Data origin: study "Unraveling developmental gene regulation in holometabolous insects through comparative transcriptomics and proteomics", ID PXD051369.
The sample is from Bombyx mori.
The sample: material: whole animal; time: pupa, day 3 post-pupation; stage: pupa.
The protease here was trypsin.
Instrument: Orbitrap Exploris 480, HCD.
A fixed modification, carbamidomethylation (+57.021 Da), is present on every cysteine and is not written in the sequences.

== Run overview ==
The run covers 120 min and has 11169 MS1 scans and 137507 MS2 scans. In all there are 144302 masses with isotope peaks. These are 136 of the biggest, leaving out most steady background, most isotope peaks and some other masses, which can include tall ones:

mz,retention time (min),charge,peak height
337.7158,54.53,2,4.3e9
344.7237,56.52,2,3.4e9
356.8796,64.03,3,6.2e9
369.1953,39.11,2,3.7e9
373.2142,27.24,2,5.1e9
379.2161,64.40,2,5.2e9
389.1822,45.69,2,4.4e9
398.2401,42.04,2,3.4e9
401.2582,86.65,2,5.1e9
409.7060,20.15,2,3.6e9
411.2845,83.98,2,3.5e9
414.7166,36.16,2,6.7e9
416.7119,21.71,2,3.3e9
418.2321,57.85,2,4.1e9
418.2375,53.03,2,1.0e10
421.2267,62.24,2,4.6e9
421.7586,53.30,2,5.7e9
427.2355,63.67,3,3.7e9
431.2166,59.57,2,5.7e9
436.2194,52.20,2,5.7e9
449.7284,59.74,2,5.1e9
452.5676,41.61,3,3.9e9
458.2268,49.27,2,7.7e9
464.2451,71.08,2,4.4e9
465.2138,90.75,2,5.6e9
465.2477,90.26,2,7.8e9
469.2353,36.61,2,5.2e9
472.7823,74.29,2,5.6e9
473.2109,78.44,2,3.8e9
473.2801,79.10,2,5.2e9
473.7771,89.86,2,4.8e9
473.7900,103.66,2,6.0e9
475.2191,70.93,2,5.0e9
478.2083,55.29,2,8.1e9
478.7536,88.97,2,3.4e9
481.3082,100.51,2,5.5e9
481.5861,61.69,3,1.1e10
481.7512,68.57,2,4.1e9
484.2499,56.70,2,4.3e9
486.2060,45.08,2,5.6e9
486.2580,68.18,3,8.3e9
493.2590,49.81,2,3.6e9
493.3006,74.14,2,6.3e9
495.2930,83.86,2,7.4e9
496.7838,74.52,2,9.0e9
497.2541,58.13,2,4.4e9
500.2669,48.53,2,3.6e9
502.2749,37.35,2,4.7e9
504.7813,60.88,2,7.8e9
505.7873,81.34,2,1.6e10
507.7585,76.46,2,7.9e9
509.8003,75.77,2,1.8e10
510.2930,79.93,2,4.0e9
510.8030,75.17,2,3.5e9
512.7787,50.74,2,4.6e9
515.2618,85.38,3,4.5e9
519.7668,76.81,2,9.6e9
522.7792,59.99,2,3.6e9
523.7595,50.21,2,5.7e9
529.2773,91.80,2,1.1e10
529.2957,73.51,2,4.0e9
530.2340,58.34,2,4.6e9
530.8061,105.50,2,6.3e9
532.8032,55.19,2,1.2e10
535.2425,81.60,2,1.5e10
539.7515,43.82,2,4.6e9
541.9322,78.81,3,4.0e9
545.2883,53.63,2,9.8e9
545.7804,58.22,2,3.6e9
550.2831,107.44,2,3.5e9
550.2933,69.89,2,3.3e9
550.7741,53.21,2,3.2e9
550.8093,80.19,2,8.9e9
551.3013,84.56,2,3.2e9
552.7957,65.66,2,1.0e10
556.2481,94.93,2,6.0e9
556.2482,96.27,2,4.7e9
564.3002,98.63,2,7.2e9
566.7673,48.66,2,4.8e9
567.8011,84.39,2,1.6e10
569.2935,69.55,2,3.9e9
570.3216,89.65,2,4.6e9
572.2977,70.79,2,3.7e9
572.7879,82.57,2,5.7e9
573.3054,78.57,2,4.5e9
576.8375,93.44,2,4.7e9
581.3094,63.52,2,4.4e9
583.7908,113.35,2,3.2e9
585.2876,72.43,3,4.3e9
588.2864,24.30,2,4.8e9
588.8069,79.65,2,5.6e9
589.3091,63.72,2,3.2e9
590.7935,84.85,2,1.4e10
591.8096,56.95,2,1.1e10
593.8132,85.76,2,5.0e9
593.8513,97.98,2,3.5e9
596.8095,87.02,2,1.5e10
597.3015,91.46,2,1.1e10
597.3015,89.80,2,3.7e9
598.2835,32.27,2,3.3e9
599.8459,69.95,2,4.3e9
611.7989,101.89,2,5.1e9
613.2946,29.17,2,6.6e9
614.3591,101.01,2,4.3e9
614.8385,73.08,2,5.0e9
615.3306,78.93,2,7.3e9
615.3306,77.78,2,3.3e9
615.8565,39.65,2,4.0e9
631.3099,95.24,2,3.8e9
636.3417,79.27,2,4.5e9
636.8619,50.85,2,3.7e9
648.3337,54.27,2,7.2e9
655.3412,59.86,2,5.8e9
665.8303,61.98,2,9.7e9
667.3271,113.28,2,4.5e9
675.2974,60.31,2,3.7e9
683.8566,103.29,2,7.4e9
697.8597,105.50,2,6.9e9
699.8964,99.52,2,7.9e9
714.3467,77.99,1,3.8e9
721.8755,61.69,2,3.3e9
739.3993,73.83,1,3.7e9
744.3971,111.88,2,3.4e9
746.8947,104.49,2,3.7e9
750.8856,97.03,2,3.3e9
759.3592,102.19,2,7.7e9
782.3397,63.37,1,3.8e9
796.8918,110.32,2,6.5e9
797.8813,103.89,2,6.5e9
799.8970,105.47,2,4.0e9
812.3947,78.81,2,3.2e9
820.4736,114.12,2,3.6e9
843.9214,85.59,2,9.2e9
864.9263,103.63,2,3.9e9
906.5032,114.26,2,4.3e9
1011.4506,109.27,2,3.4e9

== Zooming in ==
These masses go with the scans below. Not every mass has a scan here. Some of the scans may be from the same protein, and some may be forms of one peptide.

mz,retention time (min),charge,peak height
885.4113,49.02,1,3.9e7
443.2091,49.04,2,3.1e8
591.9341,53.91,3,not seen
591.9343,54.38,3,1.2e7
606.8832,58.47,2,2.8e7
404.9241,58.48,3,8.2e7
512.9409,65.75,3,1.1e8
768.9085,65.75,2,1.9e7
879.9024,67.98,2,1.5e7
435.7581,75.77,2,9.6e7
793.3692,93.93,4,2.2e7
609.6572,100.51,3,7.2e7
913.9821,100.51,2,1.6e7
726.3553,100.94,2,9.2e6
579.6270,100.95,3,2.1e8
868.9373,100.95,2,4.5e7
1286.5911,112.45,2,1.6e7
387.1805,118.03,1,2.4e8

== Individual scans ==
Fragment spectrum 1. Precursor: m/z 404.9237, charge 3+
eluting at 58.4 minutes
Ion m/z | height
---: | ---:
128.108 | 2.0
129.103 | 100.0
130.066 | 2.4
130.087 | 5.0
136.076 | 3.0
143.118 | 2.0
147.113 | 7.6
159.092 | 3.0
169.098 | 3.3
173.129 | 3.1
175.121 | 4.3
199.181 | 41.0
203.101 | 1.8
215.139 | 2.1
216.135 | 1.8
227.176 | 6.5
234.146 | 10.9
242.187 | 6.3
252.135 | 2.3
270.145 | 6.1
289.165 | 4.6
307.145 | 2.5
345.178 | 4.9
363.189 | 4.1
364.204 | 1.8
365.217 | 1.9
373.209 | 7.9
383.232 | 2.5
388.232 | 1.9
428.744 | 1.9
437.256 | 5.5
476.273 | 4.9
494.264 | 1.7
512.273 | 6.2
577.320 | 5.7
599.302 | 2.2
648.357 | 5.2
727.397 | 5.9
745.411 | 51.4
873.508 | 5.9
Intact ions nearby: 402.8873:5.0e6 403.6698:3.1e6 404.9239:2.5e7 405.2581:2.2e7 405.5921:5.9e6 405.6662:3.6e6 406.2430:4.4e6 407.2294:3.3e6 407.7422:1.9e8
Peak annotations: 129.103 -> y1-H2O+, 130.087 -> y1-NH3+, 147.113 -> y1+, 169.098 -> internal PA, 199.181 -> a2+, 215.139 -> internal TL, 216.135 -> y2-H2O+, 227.176 -> b2+, 234.146 -> y2+, 242.187 -> internal IK, 252.135 -> internal PAT-H2O, 270.145 -> internal PAT, 289.165 -> y5++, 345.178 -> y3-H2O+, 363.189 -> y3+, 364.204 -> y7-H2O++, 373.209 -> y7++, 383.232 -> internal PATL, 428.744 -> y8-NH3++, 437.256 -> y8++, 476.273 -> y4+, 512.273 -> internal PATLE, 577.320 -> y5+, 599.302 -> internal PATLES, 648.357 -> y6+, 727.397 -> y7-H2O+, 745.411 -> y7+, 873.508 -> y8+
Candidates:
* LIIKPATLESK 99%

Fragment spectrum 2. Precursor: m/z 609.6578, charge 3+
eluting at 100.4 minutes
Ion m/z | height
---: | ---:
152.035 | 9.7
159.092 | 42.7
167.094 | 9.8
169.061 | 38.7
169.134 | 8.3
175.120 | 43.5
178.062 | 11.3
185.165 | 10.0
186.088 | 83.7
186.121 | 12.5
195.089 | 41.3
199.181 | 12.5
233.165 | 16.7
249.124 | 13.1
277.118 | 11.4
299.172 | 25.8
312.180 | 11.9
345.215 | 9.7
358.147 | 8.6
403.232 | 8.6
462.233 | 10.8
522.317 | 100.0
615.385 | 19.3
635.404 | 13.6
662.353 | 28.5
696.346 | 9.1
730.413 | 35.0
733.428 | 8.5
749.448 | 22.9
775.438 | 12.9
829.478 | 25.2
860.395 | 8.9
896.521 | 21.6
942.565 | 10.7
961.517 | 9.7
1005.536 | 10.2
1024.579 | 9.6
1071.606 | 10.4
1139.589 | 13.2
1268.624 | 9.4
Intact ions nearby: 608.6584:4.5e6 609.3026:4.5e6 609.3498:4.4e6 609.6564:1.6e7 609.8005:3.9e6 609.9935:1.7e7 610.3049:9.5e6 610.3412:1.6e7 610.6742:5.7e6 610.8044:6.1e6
Peak annotations: 169.061 -> b2-NH3+, 175.120 -> y1+, 186.088 -> b2+, 249.124 -> internal FE-CO, 277.118 -> internal FE, 299.172 -> b3+, 312.180 -> y2+, 522.317 -> y4+, 635.404 -> y5+, 749.448 -> y6+, 896.521 -> y7+, 1024.579 -> y8+, 1139.589 -> y9+, 1268.624 -> y10+
Candidates:
* GQLLFEDQFNIPIHR 99%
Another precursor seems to contribute: EEWISLWEK (2+), giving 462.233 -> y3+, 662.353 -> y5+, 775.438 -> y6+, 961.517 -> y7+

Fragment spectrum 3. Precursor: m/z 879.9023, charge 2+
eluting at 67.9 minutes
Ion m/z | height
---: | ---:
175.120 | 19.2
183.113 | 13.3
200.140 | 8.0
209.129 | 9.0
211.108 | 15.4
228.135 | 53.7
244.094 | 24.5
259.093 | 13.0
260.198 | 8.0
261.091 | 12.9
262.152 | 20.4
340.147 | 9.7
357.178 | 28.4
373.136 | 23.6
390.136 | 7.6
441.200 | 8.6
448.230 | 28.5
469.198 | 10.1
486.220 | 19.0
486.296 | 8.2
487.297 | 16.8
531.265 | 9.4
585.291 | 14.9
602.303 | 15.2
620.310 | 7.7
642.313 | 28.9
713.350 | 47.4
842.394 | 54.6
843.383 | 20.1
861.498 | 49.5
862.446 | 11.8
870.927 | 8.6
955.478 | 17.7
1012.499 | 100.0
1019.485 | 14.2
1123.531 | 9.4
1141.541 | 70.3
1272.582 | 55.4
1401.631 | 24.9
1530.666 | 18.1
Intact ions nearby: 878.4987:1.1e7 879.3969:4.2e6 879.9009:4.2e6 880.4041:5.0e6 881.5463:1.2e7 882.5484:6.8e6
Peak annotations: 175.120 -> y1+, 200.140 -> a2+, 211.108 -> b2-NH3+, 228.135 -> b2+, 244.094 -> internal NE, 259.093 -> internal EE, 261.091 -> internal EM, 262.152 -> y2+, 340.147 -> b3-NH3+, 357.178 -> b3+, 373.136 -> internal NEE, 390.136 -> internal EEM, 448.230 -> y3+, 469.198 -> b4-NH3+, 486.220 -> b4+, 585.291 -> y4+, 642.313 -> y5+, 713.350 -> y6+, 842.394 -> y7+, 955.478 -> y8+, 1012.499 -> y9+, 1123.531 -> y10-H2O+, 1141.541 -> y10+, 1272.582 -> y11+, 1401.631 -> y12+, 1530.666 -> y13+
Candidates:
* LNEEMEGLEAGHWSR at M+1 99%

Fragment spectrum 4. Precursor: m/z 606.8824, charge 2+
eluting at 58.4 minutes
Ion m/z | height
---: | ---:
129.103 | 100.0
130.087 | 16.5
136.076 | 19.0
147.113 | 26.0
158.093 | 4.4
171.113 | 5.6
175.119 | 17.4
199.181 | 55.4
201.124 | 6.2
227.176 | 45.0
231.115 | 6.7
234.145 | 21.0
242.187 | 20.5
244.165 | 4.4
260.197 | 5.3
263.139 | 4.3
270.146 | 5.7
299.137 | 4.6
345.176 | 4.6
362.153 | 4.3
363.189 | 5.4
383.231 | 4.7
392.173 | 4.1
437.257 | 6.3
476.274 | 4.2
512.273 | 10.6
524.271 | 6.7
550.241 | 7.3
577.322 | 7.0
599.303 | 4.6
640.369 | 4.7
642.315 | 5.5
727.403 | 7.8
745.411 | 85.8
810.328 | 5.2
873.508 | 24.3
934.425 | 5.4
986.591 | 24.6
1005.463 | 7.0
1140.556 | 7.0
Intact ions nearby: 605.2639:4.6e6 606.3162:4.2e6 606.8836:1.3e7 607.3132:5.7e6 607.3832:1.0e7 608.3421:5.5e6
The same neutral mass as scan 1, at another charge and at about the same time. The peaks in common include scan 1's y1+, y2+, y3+, y4+, y5+, y7+, y8+ and y8++.
Peak annotations: 129.103 -> y1-H2O+, 130.087 -> y1-NH3+, 147.113 -> y1+, 199.181 -> a2+, 227.176 -> b2+, 234.145 -> y2+, 242.187 -> internal IK, 270.146 -> internal PAT, 345.176 -> y3-H2O+, 363.189 -> y3+, 383.231 -> internal PATL, 437.257 -> y8++, 476.274 -> y4+, 512.273 -> internal PATLE, 577.322 -> y5+, 599.303 -> internal PATLES, 727.403 -> y7-H2O+, 745.411 -> y7+, 873.508 -> y8+, 986.591 -> y9+
Candidates:
* LIIKPATLESK 99%

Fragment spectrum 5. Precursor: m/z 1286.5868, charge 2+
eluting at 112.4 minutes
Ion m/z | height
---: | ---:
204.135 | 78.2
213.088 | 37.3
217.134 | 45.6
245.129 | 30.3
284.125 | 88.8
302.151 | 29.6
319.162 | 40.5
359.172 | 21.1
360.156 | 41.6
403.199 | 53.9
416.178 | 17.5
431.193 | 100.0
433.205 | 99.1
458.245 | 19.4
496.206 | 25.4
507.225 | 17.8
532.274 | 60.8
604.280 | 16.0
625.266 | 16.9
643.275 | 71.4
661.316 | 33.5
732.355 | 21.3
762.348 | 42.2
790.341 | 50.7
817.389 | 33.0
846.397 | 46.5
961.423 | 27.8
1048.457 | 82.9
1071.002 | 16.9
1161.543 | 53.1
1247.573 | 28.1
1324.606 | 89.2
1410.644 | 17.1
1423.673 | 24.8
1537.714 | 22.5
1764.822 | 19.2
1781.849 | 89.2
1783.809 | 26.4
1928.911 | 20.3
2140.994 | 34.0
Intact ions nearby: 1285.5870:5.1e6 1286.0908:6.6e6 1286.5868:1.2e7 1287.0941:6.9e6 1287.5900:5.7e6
Peak annotations: 204.135 -> y2+, 213.088 -> internal PD, 217.134 -> a2+, 245.129 -> b2+, 284.125 -> internal PGE, 302.151 -> b3+, 319.162 -> y3+, 359.172 -> internal PFN, 360.156 -> internal PDF, 403.199 -> a4+, 416.178 -> y4-NH3+, 431.193 -> b4+, 433.205 -> y4+, 458.245 -> internal PFNV, 496.206 -> internal PGEPD, 507.225 -> internal DFPF, 532.274 -> y5+, 604.280 -> internal PDFPF, 625.266 -> b6-H2O+, 643.275 -> b6+, 661.316 -> y6+, 732.355 -> y7+, 762.348 -> a7+, 790.341 -> b7+, 846.397 -> y8+, 961.423 -> y9+, 1048.457 -> y10+, 1071.002 -> y19++, 1161.543 -> y11+, 1247.573 -> b11+, 1324.606 -> y12+, 1410.644 -> b12+, 1423.673 -> y13+, 1537.714 -> y14+, 1764.822 -> y16-NH3+, 1781.849 -> y16+, 1928.911 -> y17+, 2140.994 -> y19+
Candidates:
* FPGEPDFPFNVYLSDNAEVNDGK at M+1 99%

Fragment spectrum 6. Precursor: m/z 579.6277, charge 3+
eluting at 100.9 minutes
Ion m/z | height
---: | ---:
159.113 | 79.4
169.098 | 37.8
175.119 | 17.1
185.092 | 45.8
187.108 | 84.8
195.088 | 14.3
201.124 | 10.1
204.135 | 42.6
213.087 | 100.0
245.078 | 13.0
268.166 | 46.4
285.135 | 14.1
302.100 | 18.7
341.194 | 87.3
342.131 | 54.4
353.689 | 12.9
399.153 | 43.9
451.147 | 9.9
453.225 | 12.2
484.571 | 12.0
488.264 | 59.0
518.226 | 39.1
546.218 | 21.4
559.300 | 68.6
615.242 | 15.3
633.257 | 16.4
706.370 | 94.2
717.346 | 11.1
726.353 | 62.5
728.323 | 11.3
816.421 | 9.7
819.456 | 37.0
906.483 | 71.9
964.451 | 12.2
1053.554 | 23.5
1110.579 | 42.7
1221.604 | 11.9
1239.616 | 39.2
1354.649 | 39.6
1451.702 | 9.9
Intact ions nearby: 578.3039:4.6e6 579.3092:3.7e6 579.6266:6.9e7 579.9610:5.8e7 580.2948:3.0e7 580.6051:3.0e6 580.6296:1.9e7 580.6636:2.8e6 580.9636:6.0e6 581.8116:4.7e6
Peak annotations: 159.113 -> a2+, 169.098 -> b2-H2O+, 185.092 -> internal PD-CO, 187.108 -> b2+, 195.088 -> internal HG, 201.124 -> internal SL, 204.135 -> y2+, 213.087 -> internal PD, 245.078 -> internal DE, 268.166 -> b3-H2O+, 285.135 -> internal FH, 302.100 -> internal DEG, 341.194 -> y3+, 342.131 -> internal PDE, 353.689 -> y6++, 399.153 -> internal PDEG, 484.571 -> y13+++, 488.264 -> y4+, 546.218 -> internal PDEGF, 559.300 -> y5+, 633.257 -> internal PDEGFS, 706.370 -> y6+, 717.346 -> y13-H2O++, 726.353 -> y13++, 819.456 -> y7+, 906.483 -> y8+, 1053.554 -> y9+, 1110.579 -> y10+, 1221.604 -> y11-H2O+, 1239.616 -> y11+, 1354.649 -> y12+, 1451.702 -> y13+
Candidates:
* VSVPDEGFSLFAFHGK 99%

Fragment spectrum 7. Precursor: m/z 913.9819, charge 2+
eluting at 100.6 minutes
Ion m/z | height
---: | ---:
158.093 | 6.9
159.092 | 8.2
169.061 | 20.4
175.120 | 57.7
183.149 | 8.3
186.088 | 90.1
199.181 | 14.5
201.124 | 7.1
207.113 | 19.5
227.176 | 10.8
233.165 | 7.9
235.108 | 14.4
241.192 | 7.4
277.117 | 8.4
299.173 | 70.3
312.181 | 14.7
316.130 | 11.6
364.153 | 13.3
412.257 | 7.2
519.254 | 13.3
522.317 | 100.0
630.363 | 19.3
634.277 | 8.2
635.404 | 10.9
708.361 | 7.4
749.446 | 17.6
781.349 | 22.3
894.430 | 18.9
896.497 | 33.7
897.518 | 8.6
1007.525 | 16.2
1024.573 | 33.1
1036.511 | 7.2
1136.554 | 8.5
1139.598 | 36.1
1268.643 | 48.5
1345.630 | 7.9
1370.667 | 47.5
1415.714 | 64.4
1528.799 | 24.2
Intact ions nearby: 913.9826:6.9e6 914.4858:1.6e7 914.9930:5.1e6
The same neutral mass as scan 2, at another charge and at about the same time. Recurring here: scan 2's y1+, y2+, y4+, y5+, y6+, y8+, y9+ and y10+.
Peak annotations: 158.093 -> a2+, 169.061 -> b2-NH3+, 175.120 -> y1+, 186.088 -> b2+, 199.181 -> internal LL-CO, 227.176 -> internal LL, 277.117 -> internal FE, 299.173 -> b3+, 312.181 -> y2+, 412.257 -> b4+, 522.317 -> y4+, 635.404 -> y5+, 708.361 -> y11++, 749.446 -> y6+, 1024.573 -> y8+, 1139.598 -> y9+, 1268.643 -> y10+, 1415.714 -> y11+, 1528.799 -> y12+
Candidates:
* GQLLFEDQFNIPIHR 99%

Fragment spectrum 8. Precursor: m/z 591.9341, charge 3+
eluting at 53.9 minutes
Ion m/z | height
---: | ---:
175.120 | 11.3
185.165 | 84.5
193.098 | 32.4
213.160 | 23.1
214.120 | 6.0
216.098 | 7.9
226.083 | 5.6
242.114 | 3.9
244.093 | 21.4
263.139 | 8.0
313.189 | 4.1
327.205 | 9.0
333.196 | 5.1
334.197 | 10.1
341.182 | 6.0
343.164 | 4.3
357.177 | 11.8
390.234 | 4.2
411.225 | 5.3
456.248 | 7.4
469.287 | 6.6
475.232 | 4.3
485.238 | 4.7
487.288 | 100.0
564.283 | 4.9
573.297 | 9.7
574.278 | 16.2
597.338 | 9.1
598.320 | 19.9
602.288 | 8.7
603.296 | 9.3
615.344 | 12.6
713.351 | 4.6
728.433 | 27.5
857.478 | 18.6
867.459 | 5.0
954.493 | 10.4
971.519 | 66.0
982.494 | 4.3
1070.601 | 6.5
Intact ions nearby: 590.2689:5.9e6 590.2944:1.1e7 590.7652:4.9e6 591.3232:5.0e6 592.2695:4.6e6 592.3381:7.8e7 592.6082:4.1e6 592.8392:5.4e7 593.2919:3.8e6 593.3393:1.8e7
Peak annotations: 175.120 -> y1+, 357.177 -> b3+, 713.351 -> y6+
Candidates:
* LNEEM[Oxidation]EGLEAGHWSR 55%
* LNEEMEGLESGHWSR 5%
* another sequence or form 40%
Another precursor seems to contribute: LVNELQPGSVK (2+), giving 213.160 -> b2+, 327.205 -> b3+, 390.234 -> y4+, 456.248 -> b4+, 487.288 -> y5+, 615.344 -> y6+, 728.433 -> y7+, 857.478 -> y8+, 971.519 -> y9+

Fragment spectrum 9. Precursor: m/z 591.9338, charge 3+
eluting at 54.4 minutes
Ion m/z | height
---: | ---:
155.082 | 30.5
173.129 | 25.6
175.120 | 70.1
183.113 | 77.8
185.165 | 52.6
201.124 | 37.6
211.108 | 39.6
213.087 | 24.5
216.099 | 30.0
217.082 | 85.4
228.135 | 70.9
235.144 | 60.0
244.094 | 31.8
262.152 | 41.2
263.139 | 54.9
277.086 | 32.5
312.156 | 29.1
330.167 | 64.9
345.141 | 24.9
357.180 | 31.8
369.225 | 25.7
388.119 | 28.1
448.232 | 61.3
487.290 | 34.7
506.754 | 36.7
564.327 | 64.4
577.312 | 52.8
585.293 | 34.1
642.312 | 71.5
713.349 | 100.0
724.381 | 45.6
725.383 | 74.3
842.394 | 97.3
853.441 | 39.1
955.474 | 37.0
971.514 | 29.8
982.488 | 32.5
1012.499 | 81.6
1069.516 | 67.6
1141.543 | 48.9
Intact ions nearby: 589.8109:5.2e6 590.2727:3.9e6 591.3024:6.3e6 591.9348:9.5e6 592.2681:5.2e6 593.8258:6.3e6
Peak annotations: 175.120 -> y1+, 211.108 -> b2-NH3+, 216.099 -> internal NE-CO, 228.135 -> b2+, 244.094 -> internal NE, 262.152 -> y2+, 277.086 -> internal EM[Oxidation], 357.180 -> b3+, 448.232 -> y3+, 506.754 -> y9++, 585.293 -> y4+, 642.312 -> y5+, 713.349 -> y6+, 842.394 -> y7+, 955.474 -> y8+, 1012.499 -> y9+, 1141.543 -> y10+
Candidates:
* LNEEM[Oxidation]EGLEAGHWSR 99%

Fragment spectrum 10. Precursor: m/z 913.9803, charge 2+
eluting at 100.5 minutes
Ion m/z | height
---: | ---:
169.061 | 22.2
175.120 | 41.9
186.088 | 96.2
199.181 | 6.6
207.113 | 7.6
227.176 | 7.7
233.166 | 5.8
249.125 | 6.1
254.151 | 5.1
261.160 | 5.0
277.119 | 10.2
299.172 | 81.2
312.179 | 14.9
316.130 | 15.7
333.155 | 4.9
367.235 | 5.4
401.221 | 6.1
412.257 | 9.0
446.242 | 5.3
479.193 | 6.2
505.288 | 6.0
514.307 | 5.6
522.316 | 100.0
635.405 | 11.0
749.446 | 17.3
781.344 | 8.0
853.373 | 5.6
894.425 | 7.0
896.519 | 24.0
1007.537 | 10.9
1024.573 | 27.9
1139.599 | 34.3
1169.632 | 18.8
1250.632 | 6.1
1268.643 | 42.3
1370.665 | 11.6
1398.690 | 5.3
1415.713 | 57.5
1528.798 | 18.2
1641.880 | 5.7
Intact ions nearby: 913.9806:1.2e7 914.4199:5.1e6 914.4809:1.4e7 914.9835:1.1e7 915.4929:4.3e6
The same precursor as scan 7 and at about the same time. Shared peaks include that scan's y4+, y5+, y6+, y8+, y9+, y10+, y11+ and y12+.
Peak annotations: 169.061 -> b2-NH3+, 175.120 -> y1+, 186.088 -> b2+, 199.181 -> internal LL-CO, 227.176 -> internal LL, 233.166 -> internal LF-CO, 249.125 -> internal FE-CO, 261.160 -> internal LF, 277.119 -> internal FE, 299.172 -> b3+, 312.179 -> y2+, 412.257 -> b4+, 505.288 -> y4-NH3+, 522.316 -> y4+, 635.405 -> y5+, 749.446 -> y6+, 896.519 -> y7+, 1007.537 -> y8-NH3+, 1024.573 -> y8+, 1139.599 -> y9+, 1250.632 -> y10-H2O+, 1268.643 -> y10+, 1398.690 -> y11-NH3+, 1415.713 -> y11+, 1528.798 -> y12+, 1641.880 -> y13+
Candidates:
* GQLLFEDQFNIPIHR 99%

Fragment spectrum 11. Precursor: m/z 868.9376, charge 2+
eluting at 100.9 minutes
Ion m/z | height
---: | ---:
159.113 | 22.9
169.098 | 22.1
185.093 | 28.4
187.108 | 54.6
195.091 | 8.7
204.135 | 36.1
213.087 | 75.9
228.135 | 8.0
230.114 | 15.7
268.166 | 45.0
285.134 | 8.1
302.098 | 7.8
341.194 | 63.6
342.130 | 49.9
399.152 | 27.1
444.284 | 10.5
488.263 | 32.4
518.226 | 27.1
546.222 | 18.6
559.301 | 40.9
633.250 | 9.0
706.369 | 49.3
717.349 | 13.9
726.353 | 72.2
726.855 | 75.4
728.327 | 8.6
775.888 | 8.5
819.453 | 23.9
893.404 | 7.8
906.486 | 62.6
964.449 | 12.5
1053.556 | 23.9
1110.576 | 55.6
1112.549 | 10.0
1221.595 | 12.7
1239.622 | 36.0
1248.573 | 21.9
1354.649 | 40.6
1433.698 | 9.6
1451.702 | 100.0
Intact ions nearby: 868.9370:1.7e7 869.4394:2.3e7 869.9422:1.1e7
The same neutral mass as scan 6, in a different charge state and at about the same time. Recurring here: scan 6's y7+, y8+, y9+, y10+, y11+, y12+, y13+ and y13++.
Peak annotations: 159.113 -> a2+, 169.098 -> b2-H2O+, 185.093 -> internal PD-CO, 187.108 -> b2+, 204.135 -> y2+, 213.087 -> internal PD, 268.166 -> b3-H2O+, 285.134 -> internal FH, 302.098 -> internal DEG, 341.194 -> y3+, 342.130 -> internal PDE, 399.152 -> internal PDEG, 488.263 -> y4+, 546.222 -> internal PDEGF, 559.301 -> y5+, 633.250 -> internal PDEGFS, 706.369 -> y6+, 717.349 -> y13-H2O++, 726.353 -> y13++, 726.855 -> y13++ M+1, 775.888 -> y14++, 819.453 -> y7+, 906.486 -> y8+, 1053.556 -> y9+, 1110.576 -> y10+, 1239.622 -> y11+, 1354.649 -> y12+, 1433.698 -> y13-H2O+, 1451.702 -> y13+
Candidates:
* VSVPDEGFSLFAFHGK 99%

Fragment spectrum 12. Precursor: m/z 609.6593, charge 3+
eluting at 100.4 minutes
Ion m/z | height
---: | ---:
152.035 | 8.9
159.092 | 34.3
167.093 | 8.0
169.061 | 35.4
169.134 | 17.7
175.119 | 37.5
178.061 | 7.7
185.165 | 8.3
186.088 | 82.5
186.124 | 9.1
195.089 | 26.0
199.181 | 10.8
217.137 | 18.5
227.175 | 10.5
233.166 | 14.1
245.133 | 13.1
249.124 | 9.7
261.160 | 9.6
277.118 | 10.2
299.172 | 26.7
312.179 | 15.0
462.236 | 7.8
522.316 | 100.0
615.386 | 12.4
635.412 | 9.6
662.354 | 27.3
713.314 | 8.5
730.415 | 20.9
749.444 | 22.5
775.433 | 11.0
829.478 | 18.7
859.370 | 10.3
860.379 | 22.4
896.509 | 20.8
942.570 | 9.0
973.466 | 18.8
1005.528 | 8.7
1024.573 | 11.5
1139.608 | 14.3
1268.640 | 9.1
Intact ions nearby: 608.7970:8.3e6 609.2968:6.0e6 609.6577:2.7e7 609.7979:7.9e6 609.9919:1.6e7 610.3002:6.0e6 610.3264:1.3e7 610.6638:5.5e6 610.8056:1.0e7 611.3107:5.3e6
The same precursor as scan 2 and at about the same time. The peaks in common include scan 2's y1+, y2+, y4+, y6+, y7+, y8+, y9+ and y10+.
Peak annotations: 169.061 -> b2-NH3+, 175.119 -> y1+, 186.088 -> b2+, 199.181 -> internal LL-CO, 227.175 -> internal LL, 233.166 -> internal LF-CO, 249.124 -> internal FE-CO, 261.160 -> internal LF, 277.118 -> internal FE, 299.172 -> b3+, 312.179 -> y2+, 522.316 -> y4+, 749.444 -> y6+, 896.509 -> y7+, 1024.573 -> y8+, 1139.608 -> y9+, 1268.640 -> y10+
Candidates:
* GQLLFEDQFNIPIHR 99%

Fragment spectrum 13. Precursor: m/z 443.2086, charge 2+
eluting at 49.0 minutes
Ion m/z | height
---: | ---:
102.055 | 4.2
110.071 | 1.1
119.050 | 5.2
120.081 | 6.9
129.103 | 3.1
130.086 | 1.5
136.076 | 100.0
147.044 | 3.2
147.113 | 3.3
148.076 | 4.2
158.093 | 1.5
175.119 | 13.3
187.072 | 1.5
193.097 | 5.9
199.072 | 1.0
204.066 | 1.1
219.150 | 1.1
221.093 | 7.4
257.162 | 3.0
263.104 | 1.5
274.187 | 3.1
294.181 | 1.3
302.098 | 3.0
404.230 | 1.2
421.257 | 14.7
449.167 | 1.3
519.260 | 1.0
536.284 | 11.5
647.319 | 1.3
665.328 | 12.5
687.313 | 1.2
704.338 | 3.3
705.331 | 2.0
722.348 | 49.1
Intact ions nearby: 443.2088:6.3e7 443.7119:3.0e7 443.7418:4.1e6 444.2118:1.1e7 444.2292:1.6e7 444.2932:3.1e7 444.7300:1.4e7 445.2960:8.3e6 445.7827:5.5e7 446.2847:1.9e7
Peak annotations: 102.055 -> Imm-E, 120.081 -> Imm-F, 136.076 -> Imm-Y, 158.093 -> y1-NH3+, 175.119 -> y1+, 187.072 -> internal GE, 193.097 -> a2+, 221.093 -> b2+, 257.162 -> y2-NH3+, 263.104 -> internal DF, 274.187 -> y2+, 302.098 -> internal GED, 404.230 -> y3-NH3+, 421.257 -> y3+, 449.167 -> internal GEDF, 519.260 -> y4-NH3+, 536.284 -> y4+, 647.319 -> y5-H2O+, 665.328 -> y5+, 704.338 -> y6-H2O+, 722.348 -> y6+
Candidates:
* YGEDFVR 99%

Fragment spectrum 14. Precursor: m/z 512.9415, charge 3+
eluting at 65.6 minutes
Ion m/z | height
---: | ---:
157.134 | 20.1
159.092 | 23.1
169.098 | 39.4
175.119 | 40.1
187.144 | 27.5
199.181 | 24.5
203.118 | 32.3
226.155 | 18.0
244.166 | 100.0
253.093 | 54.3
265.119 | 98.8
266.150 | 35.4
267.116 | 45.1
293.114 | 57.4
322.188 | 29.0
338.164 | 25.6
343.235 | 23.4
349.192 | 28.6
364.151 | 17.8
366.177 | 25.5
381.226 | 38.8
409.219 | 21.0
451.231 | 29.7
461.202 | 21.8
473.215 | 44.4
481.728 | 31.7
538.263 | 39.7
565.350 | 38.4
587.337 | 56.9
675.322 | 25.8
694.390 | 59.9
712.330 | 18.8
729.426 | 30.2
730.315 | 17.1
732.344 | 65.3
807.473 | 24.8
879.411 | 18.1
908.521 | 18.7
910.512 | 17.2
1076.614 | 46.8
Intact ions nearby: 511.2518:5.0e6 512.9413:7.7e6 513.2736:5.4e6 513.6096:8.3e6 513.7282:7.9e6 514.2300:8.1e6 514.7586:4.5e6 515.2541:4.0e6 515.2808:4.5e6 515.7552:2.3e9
Peak annotations: 169.098 -> internal AP, 226.155 -> y2-H2O+, 244.166 -> y2+, 265.119 -> a2+, 266.150 -> internal APP, 293.114 -> b2+, 322.188 -> internal AIH, 364.151 -> b3+, 381.226 -> y3+, 451.231 -> internal EAIH, 461.202 -> b4+, 565.350 -> y5+, 587.337 -> y11++, 694.390 -> y6+, 712.330 -> b7-H2O+, 807.473 -> y7+, 908.521 -> y8+, 1076.614 -> y10+
Candidates:
* YEAPPATLEAIHPK 99%

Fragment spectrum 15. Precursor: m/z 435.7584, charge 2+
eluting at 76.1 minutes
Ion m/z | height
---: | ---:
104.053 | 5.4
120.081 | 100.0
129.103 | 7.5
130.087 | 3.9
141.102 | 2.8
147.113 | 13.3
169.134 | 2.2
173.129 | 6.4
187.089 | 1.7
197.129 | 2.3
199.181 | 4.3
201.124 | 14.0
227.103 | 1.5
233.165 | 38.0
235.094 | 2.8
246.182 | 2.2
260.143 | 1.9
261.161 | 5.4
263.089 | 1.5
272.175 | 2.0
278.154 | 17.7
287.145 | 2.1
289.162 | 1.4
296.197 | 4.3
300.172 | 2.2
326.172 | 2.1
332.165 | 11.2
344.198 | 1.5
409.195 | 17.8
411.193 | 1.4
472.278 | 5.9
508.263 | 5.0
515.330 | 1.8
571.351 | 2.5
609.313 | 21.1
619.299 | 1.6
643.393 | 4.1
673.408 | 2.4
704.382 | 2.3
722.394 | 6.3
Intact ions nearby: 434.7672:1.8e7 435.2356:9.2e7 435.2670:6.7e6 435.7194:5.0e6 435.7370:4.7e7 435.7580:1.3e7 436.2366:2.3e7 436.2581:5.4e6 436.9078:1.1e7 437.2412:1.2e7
Peak annotations: 129.103 -> y1-H2O+, 130.087 -> y1-NH3+, 147.113 -> y1+, 246.182 -> y2+, 272.175 -> a2+, 300.172 -> b2+, 472.278 -> y4+, 571.351 -> y5+
Candidates:
* IWVPEVK 55%
* another sequence or form 45%

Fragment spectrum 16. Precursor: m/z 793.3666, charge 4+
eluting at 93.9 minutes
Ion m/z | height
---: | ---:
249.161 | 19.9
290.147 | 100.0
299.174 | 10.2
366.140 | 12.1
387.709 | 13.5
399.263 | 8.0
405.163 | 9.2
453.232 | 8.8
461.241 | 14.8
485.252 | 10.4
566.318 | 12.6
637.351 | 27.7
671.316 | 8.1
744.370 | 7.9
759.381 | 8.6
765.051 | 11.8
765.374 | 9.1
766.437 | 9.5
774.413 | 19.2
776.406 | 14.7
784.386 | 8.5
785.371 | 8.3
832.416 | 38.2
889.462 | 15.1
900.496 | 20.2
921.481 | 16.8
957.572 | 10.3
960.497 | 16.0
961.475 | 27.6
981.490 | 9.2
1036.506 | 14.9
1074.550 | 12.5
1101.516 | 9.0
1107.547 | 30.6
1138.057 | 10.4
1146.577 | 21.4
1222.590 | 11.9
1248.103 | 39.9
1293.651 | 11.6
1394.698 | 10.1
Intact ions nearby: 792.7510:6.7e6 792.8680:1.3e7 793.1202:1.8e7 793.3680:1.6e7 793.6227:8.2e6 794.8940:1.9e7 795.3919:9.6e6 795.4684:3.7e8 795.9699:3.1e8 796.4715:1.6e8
Peak annotations: nothing assigned
Candidates: not identified

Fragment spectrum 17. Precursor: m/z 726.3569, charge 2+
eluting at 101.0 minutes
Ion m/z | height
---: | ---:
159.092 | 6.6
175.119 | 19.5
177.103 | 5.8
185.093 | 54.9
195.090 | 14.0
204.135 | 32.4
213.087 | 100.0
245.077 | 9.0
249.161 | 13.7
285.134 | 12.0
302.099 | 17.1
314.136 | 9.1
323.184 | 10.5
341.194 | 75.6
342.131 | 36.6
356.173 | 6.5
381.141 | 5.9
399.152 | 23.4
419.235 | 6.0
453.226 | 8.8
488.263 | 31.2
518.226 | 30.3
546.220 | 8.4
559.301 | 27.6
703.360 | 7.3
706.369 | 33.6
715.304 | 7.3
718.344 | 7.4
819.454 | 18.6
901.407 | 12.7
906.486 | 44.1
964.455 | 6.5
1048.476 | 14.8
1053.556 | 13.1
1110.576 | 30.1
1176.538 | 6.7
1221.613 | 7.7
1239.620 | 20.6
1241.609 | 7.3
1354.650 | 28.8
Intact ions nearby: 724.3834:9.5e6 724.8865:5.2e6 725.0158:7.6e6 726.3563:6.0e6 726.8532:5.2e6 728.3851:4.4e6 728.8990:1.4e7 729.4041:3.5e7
Against scan 11, this peptide measures about 285.16 Da lighter. The two peak together, so the shorter may have broken off the longer in the ion source. Recurring here: that scan's y5+, y6+, y7+, y8+, y9+, y10+, y11+ and y12+.
Peak annotations: 185.093 -> a2+, 195.090 -> internal HG, 204.135 -> y2+, 213.087 -> b2+, 245.077 -> internal DE, 285.134 -> internal FH, 302.099 -> internal DEG, 314.136 -> a3+, 323.184 -> y3-H2O+, 341.194 -> y3+, 342.131 -> b3+, 356.173 -> internal AFH, 381.141 -> b4-H2O+, 399.152 -> b4+, 488.263 -> y4+, 518.226 -> a5+, 546.220 -> b5+, 559.301 -> y5+, 706.369 -> y6+, 819.454 -> y7+, 906.486 -> y8+, 1053.556 -> y9+, 1110.576 -> y10+, 1221.613 -> y11-H2O+, 1239.620 -> y11+, 1354.650 -> y12+
Candidates:
* PDEGFSLFAFHGK 90%

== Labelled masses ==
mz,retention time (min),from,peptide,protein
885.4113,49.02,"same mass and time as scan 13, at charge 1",YGEDFVR,"Beta-1,3-glucan-binding protein (Q9NL89)"
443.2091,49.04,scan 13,YGEDFVR,"Beta-1,3-glucan-binding protein (Q9NL89)"
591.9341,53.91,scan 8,LNEEM[Oxidation]EGLEAGHWSR (uncertain),"Beta-1,3-glucan-binding protein (Q9NL89), if the peptide is right"
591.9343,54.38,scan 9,LNEEM[Oxidation]EGLEAGHWSR,"Beta-1,3-glucan-binding protein (Q9NL89)"
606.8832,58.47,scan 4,LIIKPATLESK,"Beta-1,3-glucan-binding protein (Q9NL89)"
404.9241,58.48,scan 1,LIIKPATLESK,"Beta-1,3-glucan-binding protein (Q9NL89)"
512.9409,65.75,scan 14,YEAPPATLEAIHPK,"Beta-1,3-glucan-binding protein (Q9NL89)"
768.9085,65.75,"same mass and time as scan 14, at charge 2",YEAPPATLEAIHPK,"Beta-1,3-glucan-binding protein (Q9NL89)"
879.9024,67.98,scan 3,LNEEMEGLEAGHWSR at M+1,"Beta-1,3-glucan-binding protein (Q9NL89)"
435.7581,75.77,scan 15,IWVPEVK (uncertain),"Beta-1,3-glucan-binding protein (Q9NL89), if the peptide is right"
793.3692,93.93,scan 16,no label,-
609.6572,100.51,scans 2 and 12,GQLLFEDQFNIPIHR,"Beta-1,3-glucan-binding protein (Q9NL89)"
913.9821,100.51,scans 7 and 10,GQLLFEDQFNIPIHR,"Beta-1,3-glucan-binding protein (Q9NL89)"
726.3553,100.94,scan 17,PDEGFSLFAFHGK,"Beta-1,3-glucan-binding protein (Q9NL89)"
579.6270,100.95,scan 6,VSVPDEGFSLFAFHGK,"Beta-1,3-glucan-binding protein (Q9NL89)"
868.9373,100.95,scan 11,VSVPDEGFSLFAFHGK,"Beta-1,3-glucan-binding protein (Q9NL89)"
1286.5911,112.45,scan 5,FPGEPDFPFNVYLSDNAEVNDGK at M+1,"Beta-1,3-glucan-binding protein (Q9NL89)"
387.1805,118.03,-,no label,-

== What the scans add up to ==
- Scans 1, 2, 3, 4, 5, 6, 7, 9, 10, 11, 12, 13, 14 and 17: 8 peptides of Beta-1,3-glucan-binding protein (Q9NL89). These scans cover residues 17-30, 34-64, 183-197 and 207-247 of its 495 residues. Scans 8 and 15 may belong here too.